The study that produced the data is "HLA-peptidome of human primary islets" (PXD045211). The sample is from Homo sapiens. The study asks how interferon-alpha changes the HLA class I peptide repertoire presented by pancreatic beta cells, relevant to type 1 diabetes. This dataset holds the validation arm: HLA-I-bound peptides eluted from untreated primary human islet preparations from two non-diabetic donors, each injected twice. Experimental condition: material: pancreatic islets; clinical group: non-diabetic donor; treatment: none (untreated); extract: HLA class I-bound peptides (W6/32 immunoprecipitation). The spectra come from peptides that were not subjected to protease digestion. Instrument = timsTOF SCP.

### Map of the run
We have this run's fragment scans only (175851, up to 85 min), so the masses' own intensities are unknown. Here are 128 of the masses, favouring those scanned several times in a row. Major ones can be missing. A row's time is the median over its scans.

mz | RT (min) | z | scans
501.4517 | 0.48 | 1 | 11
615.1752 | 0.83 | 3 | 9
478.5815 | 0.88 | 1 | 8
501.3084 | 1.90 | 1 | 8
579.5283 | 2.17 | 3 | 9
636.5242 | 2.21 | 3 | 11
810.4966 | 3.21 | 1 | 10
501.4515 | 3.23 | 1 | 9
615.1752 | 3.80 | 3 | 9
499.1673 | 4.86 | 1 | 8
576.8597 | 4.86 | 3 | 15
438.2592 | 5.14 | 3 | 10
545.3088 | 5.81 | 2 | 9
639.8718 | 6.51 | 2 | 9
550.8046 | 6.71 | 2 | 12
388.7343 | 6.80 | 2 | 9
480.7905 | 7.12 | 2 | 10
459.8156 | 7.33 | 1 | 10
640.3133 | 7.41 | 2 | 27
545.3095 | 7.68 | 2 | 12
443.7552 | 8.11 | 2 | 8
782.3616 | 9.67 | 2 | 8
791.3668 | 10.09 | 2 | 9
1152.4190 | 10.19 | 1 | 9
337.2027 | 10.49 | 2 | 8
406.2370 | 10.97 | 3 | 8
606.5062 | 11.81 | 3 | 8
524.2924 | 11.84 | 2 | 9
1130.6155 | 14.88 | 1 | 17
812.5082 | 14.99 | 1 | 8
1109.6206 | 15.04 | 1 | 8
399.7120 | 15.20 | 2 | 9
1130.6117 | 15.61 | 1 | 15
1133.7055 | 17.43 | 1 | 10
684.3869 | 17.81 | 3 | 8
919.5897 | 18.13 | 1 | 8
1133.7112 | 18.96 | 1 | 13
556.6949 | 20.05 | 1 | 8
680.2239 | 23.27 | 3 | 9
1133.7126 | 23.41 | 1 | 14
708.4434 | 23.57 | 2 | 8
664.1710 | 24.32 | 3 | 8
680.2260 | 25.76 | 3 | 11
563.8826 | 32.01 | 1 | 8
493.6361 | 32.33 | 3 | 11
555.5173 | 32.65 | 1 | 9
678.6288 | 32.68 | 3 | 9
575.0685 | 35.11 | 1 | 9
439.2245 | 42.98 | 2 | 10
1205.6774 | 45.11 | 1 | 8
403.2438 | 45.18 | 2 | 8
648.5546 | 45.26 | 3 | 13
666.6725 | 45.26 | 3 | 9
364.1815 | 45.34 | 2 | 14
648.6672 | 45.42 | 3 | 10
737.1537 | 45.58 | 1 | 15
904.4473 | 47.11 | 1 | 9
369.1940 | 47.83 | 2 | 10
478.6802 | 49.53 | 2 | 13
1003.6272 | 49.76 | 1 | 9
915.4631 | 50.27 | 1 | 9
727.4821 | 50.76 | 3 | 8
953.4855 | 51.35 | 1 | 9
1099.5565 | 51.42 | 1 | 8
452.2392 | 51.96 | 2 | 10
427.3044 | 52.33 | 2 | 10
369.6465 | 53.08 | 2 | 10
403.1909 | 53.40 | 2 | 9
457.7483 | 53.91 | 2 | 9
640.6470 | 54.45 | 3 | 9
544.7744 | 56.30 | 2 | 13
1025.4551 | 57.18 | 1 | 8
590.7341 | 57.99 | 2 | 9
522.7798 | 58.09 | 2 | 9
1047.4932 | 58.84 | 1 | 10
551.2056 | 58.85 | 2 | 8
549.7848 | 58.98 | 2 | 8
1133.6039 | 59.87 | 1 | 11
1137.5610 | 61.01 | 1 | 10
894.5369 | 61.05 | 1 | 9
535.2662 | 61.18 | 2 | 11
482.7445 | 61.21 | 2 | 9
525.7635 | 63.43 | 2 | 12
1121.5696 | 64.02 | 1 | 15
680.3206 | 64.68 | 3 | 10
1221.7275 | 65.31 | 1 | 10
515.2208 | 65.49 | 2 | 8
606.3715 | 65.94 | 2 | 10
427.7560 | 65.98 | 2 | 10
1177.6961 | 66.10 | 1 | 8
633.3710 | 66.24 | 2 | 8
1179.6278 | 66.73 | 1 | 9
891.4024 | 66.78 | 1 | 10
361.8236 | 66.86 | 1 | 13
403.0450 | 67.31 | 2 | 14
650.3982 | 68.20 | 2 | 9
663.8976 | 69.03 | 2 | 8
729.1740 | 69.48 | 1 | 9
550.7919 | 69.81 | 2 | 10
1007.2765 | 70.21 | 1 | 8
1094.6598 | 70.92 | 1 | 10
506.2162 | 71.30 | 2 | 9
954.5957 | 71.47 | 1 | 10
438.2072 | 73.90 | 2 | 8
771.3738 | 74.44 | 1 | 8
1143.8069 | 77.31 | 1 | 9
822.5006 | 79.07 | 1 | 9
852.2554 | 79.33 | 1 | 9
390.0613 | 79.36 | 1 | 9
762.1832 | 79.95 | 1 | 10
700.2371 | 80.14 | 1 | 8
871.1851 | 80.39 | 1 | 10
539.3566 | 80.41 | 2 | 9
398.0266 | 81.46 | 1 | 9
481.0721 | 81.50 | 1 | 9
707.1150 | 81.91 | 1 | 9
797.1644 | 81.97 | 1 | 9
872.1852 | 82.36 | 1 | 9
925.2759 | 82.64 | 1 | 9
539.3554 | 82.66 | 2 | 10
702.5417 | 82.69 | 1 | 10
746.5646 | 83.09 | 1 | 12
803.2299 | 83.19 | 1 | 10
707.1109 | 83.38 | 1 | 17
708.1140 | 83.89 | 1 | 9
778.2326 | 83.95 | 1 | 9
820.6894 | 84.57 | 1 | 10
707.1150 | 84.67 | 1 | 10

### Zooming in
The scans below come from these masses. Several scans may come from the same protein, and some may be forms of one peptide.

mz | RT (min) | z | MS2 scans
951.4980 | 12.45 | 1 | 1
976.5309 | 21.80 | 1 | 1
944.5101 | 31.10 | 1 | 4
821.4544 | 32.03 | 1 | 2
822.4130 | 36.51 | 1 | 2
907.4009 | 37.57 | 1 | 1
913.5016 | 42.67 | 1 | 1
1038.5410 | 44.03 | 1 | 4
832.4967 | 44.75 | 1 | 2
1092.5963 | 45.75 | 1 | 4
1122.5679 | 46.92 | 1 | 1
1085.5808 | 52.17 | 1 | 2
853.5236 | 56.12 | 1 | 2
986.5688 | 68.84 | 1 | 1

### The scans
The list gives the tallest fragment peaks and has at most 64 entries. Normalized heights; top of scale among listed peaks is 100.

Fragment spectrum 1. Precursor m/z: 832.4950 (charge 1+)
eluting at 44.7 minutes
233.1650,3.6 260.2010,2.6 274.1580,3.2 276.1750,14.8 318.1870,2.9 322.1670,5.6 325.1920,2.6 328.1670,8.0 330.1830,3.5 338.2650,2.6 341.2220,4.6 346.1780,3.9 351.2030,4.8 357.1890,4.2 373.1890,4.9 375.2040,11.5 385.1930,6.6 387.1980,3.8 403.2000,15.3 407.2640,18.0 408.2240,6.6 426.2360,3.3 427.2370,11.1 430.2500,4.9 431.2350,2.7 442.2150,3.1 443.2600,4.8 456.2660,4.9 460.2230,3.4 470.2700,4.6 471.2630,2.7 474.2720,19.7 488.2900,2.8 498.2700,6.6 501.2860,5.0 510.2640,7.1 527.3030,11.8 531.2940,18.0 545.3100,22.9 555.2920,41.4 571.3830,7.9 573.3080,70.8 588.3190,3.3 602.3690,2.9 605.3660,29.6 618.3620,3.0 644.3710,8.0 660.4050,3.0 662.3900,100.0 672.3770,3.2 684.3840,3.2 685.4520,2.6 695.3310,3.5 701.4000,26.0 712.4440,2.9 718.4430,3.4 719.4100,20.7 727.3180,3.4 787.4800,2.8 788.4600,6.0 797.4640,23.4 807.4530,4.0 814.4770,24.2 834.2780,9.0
Suggested sequence: GLGPTFKL - 99%
Source protein: BBSome complex member BBS1 (BBS1, Q8NFJ9)
Marked peaks: y2 260.2010, internal FK 276.1750, b4 325.1920, internal PTF-H2O 328.1670, internal PTF 346.1780, internal GPTF 403.2000, y3 407.2640, b5-H2O 408.2240, b5 426.2360, internal PTFK 474.2720, a6 545.3100, b6-H2O 555.2920, b6 573.3080, y5 605.3660, y6-H2O 644.3710, y6 662.3900, b7-NH3 684.3840, b7 701.4000, p-H2O 814.4770

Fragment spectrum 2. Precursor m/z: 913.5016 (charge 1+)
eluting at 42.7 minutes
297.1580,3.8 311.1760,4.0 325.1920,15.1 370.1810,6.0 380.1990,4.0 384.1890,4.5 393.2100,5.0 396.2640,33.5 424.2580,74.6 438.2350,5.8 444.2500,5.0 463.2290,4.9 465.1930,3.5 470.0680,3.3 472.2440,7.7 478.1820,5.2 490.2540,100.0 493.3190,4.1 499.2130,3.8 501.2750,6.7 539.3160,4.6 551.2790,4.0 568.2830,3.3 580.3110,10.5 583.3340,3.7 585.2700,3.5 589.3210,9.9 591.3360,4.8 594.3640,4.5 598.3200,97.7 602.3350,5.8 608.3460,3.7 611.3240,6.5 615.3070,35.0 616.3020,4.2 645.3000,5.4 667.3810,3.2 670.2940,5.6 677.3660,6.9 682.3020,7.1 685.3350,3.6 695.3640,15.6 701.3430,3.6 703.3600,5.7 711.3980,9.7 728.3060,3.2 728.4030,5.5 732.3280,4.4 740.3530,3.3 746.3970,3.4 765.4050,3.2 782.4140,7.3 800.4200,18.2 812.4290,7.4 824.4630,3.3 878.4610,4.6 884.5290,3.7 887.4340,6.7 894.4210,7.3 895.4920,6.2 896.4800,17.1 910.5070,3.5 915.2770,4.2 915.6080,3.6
Suggested sequence: LPNVPSSSL - 98%
Source protein: Charged multivesicular body protein 4c (CHMP4C, Q96CF2)
Marked peaks: internal PNV 311.1760, b3 325.1920, y4 393.2100, a4 396.2640, b4 424.2580, y5-H2O 472.2440, y5 490.2540, y6 589.3210, b6 608.3460, a7 667.3810, b7-H2O 677.3660, b7 695.3640, y7 703.3600, b8-NH3 765.4050, b8 782.4140, y8 800.4200, p-H2O 895.4920, p-NH3 896.4800

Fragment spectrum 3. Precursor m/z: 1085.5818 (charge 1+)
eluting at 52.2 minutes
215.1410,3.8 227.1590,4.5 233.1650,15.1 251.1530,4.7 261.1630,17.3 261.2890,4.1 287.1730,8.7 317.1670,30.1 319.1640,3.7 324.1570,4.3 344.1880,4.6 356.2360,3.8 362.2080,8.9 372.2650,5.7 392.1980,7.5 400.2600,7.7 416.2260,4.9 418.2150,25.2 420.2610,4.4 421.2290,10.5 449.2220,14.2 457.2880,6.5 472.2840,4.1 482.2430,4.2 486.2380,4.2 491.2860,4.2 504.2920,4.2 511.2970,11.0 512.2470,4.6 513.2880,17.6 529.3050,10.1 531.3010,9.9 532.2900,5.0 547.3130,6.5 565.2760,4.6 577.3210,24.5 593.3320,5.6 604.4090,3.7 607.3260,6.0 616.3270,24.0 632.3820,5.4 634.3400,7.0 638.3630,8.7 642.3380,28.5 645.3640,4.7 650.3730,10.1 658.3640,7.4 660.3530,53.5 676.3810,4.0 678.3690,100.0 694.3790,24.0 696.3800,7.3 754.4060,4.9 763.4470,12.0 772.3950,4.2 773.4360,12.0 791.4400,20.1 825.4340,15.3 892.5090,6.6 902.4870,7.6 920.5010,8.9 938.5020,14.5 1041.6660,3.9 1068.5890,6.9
Suggested sequence: FIMGKTIEF - 99%
Source protein: Beta-sarcoglycan (SGCB, Q16585)
Marked peaks: internal TI 215.1410, a2 233.1650, b2 261.1630, internal GKT 287.1730, internal MGK 317.1670, internal TIE 344.1880, b3 392.1980, internal GKTI 400.2600, internal MGKT 418.2150, a4 421.2290, b4 449.2220, internal KTIE 472.2840, b5 577.3210, a6 650.3730, b6-H2O 660.3530, y6-H2O 676.3810, b6 678.3690, y6 694.3790, a7 763.4470, b7-H2O 773.4360, b7 791.4400, y7 825.4340, a8 892.5090, b8-H2O 902.4870, b8 920.5010, y8 938.5020

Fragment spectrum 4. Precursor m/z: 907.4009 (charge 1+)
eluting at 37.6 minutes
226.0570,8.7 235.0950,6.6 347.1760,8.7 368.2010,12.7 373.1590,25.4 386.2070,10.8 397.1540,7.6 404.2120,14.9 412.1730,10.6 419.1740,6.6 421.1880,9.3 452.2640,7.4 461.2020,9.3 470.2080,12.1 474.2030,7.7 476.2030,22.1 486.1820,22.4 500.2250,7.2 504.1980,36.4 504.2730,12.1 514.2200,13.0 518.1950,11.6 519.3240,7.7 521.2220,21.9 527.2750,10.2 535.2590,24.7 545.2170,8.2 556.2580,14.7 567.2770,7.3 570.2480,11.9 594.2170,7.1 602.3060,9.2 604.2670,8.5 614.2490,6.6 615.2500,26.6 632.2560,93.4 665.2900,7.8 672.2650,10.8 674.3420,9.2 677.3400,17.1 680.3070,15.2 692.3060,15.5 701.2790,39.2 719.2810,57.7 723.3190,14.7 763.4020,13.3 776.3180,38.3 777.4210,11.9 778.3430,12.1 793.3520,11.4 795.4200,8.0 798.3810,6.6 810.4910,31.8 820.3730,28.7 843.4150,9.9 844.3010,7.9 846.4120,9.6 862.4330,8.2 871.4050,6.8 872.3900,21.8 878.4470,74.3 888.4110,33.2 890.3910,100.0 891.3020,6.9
Suggested sequence: SPGMMQSGL - 99%
Source protein: Cleavage and polyadenylation specificity factor subunit 3 (CPSF3, Q9UKF6)
Marked peaks: b4 373.1590, y4-H2O 386.2070, y4 404.2120, a5 476.2030, b5-H2O 486.1820, b5 504.1980, y5 535.2590, internal PGMMQ 545.2170, a6 604.2670, b6-H2O 614.2490, b6 632.2560, b7-H2O 701.2790, b7 719.2810, y7 723.3190, b8 776.3180, y8 820.3730, p-NH3 890.3910

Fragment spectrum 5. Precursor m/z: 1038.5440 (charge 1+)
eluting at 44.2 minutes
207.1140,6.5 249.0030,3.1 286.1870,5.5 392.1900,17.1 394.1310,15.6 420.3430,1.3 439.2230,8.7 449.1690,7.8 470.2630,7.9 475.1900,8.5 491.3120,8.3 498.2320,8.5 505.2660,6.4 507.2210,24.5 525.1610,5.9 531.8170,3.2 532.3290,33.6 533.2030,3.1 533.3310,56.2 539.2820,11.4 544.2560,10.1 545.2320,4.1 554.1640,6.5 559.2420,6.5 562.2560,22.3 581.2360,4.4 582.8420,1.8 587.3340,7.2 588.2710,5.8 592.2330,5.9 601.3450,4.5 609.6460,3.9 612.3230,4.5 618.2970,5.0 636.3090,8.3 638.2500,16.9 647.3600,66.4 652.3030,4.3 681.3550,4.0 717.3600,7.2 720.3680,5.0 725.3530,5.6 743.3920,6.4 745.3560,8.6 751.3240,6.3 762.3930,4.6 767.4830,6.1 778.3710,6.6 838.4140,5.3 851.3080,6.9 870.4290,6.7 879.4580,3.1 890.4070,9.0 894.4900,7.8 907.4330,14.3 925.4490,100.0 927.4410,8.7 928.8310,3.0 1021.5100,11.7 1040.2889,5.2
Suggested sequence: LYDDMIRL - 99%
Source protein: Intraflagellar transport protein 172 homolog (IFT172, Q9UG01)
Marked peaks: b3 392.1900, internal YDD 394.1310, internal DDMI 475.1900, b4 507.2210, internal YDDM 525.1610, y4 532.3290, b5 638.2500, y5 647.3600, y6-NH3 745.3560, b6 751.3240, y6 762.3930, b7-NH3 890.4070, b7 907.4330, y7 925.4490, p-NH3 1021.5100

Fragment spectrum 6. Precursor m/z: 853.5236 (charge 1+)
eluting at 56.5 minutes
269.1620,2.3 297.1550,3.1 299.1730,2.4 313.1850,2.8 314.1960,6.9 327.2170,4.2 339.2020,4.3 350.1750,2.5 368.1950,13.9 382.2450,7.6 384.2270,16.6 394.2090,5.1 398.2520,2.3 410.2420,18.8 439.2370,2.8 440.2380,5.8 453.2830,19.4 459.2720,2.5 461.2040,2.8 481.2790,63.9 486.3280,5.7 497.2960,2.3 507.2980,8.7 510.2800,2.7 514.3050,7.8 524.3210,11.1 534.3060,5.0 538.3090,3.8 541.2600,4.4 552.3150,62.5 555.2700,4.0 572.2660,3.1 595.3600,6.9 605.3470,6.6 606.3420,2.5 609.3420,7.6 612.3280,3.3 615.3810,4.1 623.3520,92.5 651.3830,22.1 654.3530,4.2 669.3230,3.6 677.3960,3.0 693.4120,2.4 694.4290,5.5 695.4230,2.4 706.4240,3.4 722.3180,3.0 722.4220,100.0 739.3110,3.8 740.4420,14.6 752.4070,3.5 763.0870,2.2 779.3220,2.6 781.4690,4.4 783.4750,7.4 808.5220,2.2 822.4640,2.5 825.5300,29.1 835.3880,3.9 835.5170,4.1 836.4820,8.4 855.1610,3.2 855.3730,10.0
Suggested sequence: APAGALAAVL - 95%
Source protein: Deoxyhypusine synthase (DHPS, P49366)
Marked peaks: a4 269.1620, b4 297.1550, internal AGAL 313.1850, b5 368.1950, internal PAGAL 410.2420, a6 453.2830, b6 481.2790, y5 486.3280, a7 524.3210, b7-H2O 534.3060, b7 552.3150, a8 595.3600, b8-H2O 605.3470, b8-H2O+i 606.3420, b8 623.3520, a9 694.4290, a9+i 695.4230, b9 722.4220, p-H2O 835.5170, p-NH3 836.4820

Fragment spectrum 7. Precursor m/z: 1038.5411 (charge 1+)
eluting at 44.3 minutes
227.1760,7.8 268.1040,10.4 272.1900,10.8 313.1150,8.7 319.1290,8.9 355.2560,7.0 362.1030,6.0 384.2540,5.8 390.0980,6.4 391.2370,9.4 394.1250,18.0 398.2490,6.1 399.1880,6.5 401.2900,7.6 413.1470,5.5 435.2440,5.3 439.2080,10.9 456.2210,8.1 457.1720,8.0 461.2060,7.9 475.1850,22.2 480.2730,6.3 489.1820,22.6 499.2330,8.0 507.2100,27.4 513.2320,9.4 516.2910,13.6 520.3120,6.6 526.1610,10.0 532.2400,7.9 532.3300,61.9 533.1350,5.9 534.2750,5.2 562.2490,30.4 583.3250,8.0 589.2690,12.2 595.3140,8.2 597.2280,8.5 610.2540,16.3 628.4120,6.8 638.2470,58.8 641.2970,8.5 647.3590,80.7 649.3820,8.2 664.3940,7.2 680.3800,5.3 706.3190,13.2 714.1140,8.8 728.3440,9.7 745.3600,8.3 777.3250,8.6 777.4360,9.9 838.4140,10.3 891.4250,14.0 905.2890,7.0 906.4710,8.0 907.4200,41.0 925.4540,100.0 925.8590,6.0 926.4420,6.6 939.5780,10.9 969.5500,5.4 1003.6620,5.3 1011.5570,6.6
The same precursor as scan 5 and at about the same time. Shared peaks include that scan's b4, b5, y4, y5 and y7.
Suggested sequence: LYDDMIRL - 99%
Source protein: Intraflagellar transport protein 172 homolog (IFT172, Q9UG01)
Marked peaks: internal DDM 362.1030, internal YDD 394.1250, y3 401.2900, internal DDMI 475.1850, b4 507.2100, y4 532.3300, a5 610.2540, b5 638.2470, y5 647.3590, y6-NH3 745.3600, y7 925.4540, y7+i 926.4420

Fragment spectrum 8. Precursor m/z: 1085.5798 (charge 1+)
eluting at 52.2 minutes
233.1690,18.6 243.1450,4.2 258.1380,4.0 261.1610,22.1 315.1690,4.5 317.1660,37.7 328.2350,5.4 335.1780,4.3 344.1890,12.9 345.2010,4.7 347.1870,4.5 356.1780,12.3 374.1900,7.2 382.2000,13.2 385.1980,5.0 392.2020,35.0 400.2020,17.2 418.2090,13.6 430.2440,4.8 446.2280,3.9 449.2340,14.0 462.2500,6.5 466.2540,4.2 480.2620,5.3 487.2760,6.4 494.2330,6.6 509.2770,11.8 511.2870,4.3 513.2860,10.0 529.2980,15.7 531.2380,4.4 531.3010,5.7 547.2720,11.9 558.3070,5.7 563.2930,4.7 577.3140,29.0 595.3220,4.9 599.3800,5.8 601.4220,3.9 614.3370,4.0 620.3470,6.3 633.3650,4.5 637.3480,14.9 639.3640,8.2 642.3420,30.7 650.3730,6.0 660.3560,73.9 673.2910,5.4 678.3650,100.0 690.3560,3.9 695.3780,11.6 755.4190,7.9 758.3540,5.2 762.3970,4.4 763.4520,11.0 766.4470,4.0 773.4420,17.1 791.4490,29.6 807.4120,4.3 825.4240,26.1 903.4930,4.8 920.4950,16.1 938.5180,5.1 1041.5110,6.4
Same precursor as scan 3 and at about the same time. The peaks in common include scan 3's b2, b3, b5, b6, b7, b8, y7 and y8.
Suggested sequence: FIMGKTIEF - 99%
Source protein: Beta-sarcoglycan (SGCB, Q16585)
Marked peaks: a2 233.1690, b2 261.1610, internal MGK 317.1660, internal TIE 344.1890, b3 392.2020, internal MGKT 418.2090, internal IMGK 430.2440, b4 449.2340, b5 577.3140, y5-NH3 620.3470, y5 637.3480, a6 650.3730, b6-H2O 660.3560, b6 678.3650, a7 763.4520, b7-H2O 773.4420, b7 791.4490, y7-H2O 807.4120, y7 825.4240, b8 920.4950, y8 938.5180

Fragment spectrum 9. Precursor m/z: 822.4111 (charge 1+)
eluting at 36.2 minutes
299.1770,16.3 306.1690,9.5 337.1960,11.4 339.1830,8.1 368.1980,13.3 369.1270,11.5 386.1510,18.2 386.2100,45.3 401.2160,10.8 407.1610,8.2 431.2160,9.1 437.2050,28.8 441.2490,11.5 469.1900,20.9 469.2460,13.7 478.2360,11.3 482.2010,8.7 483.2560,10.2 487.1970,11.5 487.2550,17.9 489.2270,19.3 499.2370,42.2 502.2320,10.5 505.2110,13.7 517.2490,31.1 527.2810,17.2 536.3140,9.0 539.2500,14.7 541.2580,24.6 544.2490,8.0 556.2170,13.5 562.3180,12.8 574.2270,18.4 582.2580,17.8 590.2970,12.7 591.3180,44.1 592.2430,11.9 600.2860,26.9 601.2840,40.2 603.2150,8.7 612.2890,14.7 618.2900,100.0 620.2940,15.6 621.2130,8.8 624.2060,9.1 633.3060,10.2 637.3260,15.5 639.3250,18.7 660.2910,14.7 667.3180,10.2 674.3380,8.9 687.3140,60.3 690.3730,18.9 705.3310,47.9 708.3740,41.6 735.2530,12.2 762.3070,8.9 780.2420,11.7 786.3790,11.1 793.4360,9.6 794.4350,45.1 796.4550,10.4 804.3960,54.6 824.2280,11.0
Suggested sequence: GQISMTSV - 99%
Source protein: Nuclear receptor coactivator 2 (NCOA2, Q15596)
Marked peaks: b3 299.1770, y3 306.1690, b4-H2O 368.1980, b4 386.2100, internal SMTS 407.1610, y4 437.2050, b5-H2O 499.2370, b5 517.2490, a6 590.2970, b6-H2O 600.2860, b6-NH3 601.2840, b6 618.2900, y6 637.3260, b7-H2O 687.3140, b7 705.3310, p-H2O 804.3960

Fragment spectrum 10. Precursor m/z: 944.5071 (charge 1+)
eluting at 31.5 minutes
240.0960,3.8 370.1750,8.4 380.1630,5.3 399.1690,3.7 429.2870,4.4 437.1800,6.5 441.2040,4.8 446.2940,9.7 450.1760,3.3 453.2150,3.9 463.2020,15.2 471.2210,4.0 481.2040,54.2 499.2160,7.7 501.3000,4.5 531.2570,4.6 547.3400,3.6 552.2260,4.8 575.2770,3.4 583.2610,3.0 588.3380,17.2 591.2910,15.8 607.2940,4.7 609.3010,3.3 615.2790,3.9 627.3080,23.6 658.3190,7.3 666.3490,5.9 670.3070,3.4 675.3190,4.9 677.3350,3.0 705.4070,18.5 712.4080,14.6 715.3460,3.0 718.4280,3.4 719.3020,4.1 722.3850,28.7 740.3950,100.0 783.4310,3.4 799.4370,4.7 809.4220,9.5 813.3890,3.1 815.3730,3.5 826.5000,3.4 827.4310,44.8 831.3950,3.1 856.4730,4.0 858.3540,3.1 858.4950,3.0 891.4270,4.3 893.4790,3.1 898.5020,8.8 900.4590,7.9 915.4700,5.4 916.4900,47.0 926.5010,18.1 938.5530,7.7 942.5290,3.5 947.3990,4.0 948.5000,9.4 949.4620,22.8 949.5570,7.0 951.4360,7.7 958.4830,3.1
Suggested sequence: (pyro)-QQGTTKLSV - 99%
Source protein: Beta-sarcoglycan (SGCB, Q16585)
Marked peaks: b2 240.0960, b4-H2O 380.1630, y4 446.2940, a5 471.2210, b5-H2O 481.2040, b5 499.2160, y5 547.3400, b6-H2O 609.3010, b6 627.3080, y7 705.4070, b7-H2O 722.3850, b7 740.3950, a8 799.4370, b8-H2O 809.4220, b8 827.4310, p-H2O 926.5010

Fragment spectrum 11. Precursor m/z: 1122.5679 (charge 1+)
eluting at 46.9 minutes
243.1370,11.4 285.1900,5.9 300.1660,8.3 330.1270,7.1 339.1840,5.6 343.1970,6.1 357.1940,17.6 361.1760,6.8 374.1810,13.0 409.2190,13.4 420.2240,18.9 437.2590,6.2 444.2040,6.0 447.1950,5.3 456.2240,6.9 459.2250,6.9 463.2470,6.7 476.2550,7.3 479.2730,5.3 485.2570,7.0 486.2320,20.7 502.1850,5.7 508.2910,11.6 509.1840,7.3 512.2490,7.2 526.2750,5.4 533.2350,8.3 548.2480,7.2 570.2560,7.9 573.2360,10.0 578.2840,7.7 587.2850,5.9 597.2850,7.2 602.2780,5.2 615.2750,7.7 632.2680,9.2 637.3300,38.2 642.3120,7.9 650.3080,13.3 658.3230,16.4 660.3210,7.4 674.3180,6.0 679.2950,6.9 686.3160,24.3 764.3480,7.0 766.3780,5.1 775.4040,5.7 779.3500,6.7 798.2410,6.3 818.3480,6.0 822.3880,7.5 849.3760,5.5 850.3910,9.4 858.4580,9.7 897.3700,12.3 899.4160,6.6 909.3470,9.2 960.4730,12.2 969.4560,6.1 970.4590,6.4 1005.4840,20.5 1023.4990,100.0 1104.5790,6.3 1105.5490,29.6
Suggested sequence: GLWEEAYRV - 99%
Source protein: Intraflagellar transport protein 172 homolog (IFT172, Q9UG01)
Marked peaks: internal EEA 330.1270, b3 357.1940, y3 437.2590, b4 486.2320, y4 508.2910, a5 587.2850, b5 615.2750, y5 637.3300, a6 658.3230, b6 686.3160, y6 766.3780, b7 849.3760, b8 1005.4840, p-NH3 1105.5490

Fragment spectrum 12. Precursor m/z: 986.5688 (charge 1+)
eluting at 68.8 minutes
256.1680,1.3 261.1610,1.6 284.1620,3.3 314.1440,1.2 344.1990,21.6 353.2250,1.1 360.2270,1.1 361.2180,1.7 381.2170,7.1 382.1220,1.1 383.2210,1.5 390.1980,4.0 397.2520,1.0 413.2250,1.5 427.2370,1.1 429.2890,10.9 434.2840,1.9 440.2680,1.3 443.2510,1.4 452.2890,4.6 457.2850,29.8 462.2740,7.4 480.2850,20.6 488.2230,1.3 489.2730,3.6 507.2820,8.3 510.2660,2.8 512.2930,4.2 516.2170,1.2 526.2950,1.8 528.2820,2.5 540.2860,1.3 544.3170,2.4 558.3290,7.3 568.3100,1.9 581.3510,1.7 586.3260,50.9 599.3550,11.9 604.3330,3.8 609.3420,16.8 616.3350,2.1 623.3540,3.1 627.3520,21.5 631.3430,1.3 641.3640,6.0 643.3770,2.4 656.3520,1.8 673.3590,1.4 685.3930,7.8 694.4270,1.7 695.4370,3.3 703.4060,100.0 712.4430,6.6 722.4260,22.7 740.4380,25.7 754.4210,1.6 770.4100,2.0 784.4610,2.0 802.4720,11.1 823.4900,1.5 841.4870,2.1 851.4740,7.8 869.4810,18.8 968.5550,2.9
Suggested sequence: PSVPVFLEV - 99%
Source protein: BBSome complex member BBS1 (BBS1, Q8NFJ9)
Marked peaks: a3 256.1680, internal FL 261.1610, b3 284.1620, internal PVF 344.1990, a4 353.2250, internal VFL 360.2270, b4 381.2170, internal FLE 390.1980, a5 452.2890, internal PVFL 457.2850, b5-H2O 462.2740, b5 480.2850, y4-H2O 489.2730, y4 507.2820, internal PVFLE 586.3260, a6 599.3550, b6-H2O 609.3420, b6 627.3520, y6-H2O 685.3930, y6 703.4060, a7 712.4430, b7-H2O 722.4260, b7 740.4380, y7-H2O 784.4610, y7 802.4720, a8 841.4870, b8-H2O 851.4740, b8 869.4810, p-H2O 968.5550

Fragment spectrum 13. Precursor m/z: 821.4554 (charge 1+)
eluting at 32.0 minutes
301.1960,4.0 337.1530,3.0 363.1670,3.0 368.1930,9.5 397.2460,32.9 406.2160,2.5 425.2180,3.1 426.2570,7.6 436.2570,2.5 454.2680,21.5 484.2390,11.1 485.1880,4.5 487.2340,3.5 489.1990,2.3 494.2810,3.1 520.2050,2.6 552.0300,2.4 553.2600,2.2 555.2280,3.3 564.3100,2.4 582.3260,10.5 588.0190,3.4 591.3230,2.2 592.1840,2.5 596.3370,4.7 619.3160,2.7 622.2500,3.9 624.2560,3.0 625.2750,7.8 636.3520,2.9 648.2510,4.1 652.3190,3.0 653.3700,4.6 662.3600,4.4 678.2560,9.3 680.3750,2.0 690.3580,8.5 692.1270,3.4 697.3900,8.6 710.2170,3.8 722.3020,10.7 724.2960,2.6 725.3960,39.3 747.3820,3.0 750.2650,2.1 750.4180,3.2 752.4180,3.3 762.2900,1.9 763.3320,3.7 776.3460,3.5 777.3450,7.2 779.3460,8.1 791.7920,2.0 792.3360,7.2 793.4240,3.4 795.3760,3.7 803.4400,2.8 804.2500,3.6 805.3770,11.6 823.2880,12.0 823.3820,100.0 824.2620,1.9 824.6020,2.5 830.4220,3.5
Suggested sequence: APAQGPPAL - 99%
Source protein: E3 ubiquitin-protein ligase NEURL3 (NEURL3, Q96EH8)
Marked peaks: b4 368.1930, y4 397.2460, b5 425.2180, y5 454.2680, y6 582.3260, a7 591.3230, b7 619.3160, y7 653.3700, a8 662.3600, b8 690.3580, y8 750.4180, p-H2O 803.4400

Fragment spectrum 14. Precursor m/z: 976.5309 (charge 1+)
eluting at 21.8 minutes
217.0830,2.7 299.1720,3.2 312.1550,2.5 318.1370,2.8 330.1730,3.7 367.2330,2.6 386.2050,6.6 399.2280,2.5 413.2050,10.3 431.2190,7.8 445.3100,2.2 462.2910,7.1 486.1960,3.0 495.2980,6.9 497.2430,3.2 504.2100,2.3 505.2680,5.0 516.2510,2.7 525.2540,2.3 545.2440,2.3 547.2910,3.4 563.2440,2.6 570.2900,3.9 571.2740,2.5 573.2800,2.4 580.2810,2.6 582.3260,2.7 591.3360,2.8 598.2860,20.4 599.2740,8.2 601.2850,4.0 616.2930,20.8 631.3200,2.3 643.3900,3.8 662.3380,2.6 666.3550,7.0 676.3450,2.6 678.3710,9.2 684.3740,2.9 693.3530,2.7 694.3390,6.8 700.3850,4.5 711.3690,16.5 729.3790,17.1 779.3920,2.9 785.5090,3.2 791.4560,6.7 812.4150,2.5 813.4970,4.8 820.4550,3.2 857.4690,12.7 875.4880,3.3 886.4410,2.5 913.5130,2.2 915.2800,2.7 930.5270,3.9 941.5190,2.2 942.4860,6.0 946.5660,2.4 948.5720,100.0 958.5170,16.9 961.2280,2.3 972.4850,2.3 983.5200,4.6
Suggested sequence: GQISETLKT - 99%
Source protein: Hexokinase-1 (HK1, P19367)
Marked peaks: b3 299.1720, b4 386.2050, internal ISET 431.2190, y4 462.2910, b5-H2O 497.2430, y5 591.3360, b6-H2O 598.2860, b6-NH3 599.2740, b6 616.2930, y6 678.3710, b7-H2O 711.3690, b7 729.3790, y7 791.4560, b8 857.4690, p-H2O 958.5170

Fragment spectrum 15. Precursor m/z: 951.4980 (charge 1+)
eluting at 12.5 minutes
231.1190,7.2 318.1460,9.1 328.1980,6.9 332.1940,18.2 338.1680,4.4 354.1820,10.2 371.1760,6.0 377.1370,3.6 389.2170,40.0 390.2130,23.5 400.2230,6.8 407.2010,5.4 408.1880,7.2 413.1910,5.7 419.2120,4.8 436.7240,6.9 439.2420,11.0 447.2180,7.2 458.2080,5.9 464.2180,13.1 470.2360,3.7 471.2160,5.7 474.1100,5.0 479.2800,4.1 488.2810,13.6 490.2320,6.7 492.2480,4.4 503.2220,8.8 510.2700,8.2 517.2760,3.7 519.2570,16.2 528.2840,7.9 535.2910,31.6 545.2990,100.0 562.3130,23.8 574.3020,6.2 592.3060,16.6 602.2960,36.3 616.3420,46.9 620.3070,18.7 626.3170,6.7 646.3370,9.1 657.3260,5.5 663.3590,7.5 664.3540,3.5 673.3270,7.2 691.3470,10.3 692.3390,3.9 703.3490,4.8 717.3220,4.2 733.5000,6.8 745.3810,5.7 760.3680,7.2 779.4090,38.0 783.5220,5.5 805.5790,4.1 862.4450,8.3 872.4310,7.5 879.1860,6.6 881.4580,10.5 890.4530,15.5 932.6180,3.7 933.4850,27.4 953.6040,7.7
Suggested sequence: ATYAGVGANK - 99%
Source protein: ALS2 C-terminal-like protein (ALS2CL, Q60I27)
Marked peaks: y3 332.1940, y4 389.2170, b4 407.2010, b5 464.2180, y5 488.2810, y6-NH3 528.2840, y6 545.2990, a7 592.3060, b7-H2O 602.2960, y7 616.3420, b7 620.3070, a8 663.3590, a8+i 664.3540, b8-H2O 673.3270, b8 691.3470, b8+i 692.3390, y8 779.4090, y9-H2O 862.4450, p-H2O 933.4850

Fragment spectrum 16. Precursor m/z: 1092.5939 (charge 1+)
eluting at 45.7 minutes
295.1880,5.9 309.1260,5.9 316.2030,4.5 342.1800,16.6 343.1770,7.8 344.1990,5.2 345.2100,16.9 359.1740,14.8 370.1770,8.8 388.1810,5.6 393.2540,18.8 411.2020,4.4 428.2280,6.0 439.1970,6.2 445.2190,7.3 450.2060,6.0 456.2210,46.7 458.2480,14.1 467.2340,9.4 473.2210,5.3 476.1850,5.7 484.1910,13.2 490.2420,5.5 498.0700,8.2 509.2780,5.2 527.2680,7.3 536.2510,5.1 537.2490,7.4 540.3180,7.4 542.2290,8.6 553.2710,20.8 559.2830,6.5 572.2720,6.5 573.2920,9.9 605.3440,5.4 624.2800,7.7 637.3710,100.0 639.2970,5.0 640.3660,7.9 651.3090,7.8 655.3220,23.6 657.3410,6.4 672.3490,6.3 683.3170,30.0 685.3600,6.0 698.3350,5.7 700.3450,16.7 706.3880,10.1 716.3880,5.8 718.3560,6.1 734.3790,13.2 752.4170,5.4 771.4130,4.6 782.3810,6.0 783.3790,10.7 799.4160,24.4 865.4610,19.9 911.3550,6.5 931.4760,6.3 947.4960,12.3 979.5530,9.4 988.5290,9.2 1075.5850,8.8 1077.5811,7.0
Suggested sequence: NINNPFVFK - 99%
Source protein: Cleavage and polyadenylation specificity factor subunit 3 (CPSF3, Q9UKF6)
Marked peaks: b3 342.1800, b3+i 343.1770, internal PFV 344.1990, internal NPF 359.1740, y3 393.2540, a4 428.2280, b4-NH3 439.1970, b4 456.2210, internal NPFV 458.2480, internal NNPF 473.2210, b5-NH3 536.2510, y4 540.3180, b5 553.2710, y5 637.3710, a6 672.3490, b6-NH3 683.3170, b6 700.3450, y6-NH3 734.3790, a7 771.4130, b7-NH3 782.3810, b7 799.4160, y7 865.4610

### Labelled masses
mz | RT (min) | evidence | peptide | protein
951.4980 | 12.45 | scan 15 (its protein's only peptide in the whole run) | ATYAGVGANK | ALS2CL (rests on one peptide)
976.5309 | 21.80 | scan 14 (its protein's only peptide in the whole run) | GQISETLKT | HK1 (rests on one peptide)
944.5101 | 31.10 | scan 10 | (pyro)-QQGTTKLSV | SGCB
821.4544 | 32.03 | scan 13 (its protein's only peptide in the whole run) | APAQGPPAL | NEURL3 (rests on one peptide)
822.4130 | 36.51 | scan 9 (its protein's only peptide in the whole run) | GQISMTSV | NCOA2 (rests on one peptide)
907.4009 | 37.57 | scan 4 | SPGMMQSGL | CPSF3
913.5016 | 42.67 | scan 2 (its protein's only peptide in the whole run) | LPNVPSSSL | CHMP4C (rests on one peptide)
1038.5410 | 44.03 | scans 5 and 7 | LYDDMIRL | IFT172
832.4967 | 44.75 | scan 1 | GLGPTFKL | BBS1
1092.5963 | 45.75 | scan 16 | NINNPFVFK | CPSF3
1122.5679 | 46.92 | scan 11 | GLWEEAYRV | IFT172
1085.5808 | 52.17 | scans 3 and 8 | FIMGKTIEF | SGCB
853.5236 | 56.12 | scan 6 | APAGALAAVL | DHPS
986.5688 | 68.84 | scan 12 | PSVPVFLEV | BBS1

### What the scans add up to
- Scans 1 and 12: 2 peptides of BBSome complex member BBS1 (BBS1, Q8NFJ9). These scans cover residues 245-253 and 494-501 of its 593 residues.
- Scans 3, 8 and 10: 2 peptides of Beta-sarcoglycan (SGCB, Q16585). These scans cover residues 147-155 and 233-241 of its 318 residues.
- Scans 4 and 16: 2 peptides of Cleavage and polyadenylation specificity factor subunit 3 (CPSF3, Q9UKF6). These scans cover residues 298-306 and 328-336 of its 684 residues.
- Scans 5, 7 and 11: 2 peptides of Intraflagellar transport protein 172 homolog (IFT172, Q9UG01). These scans cover residues 1012-1019 and 1069-1077 of its 1749 residues.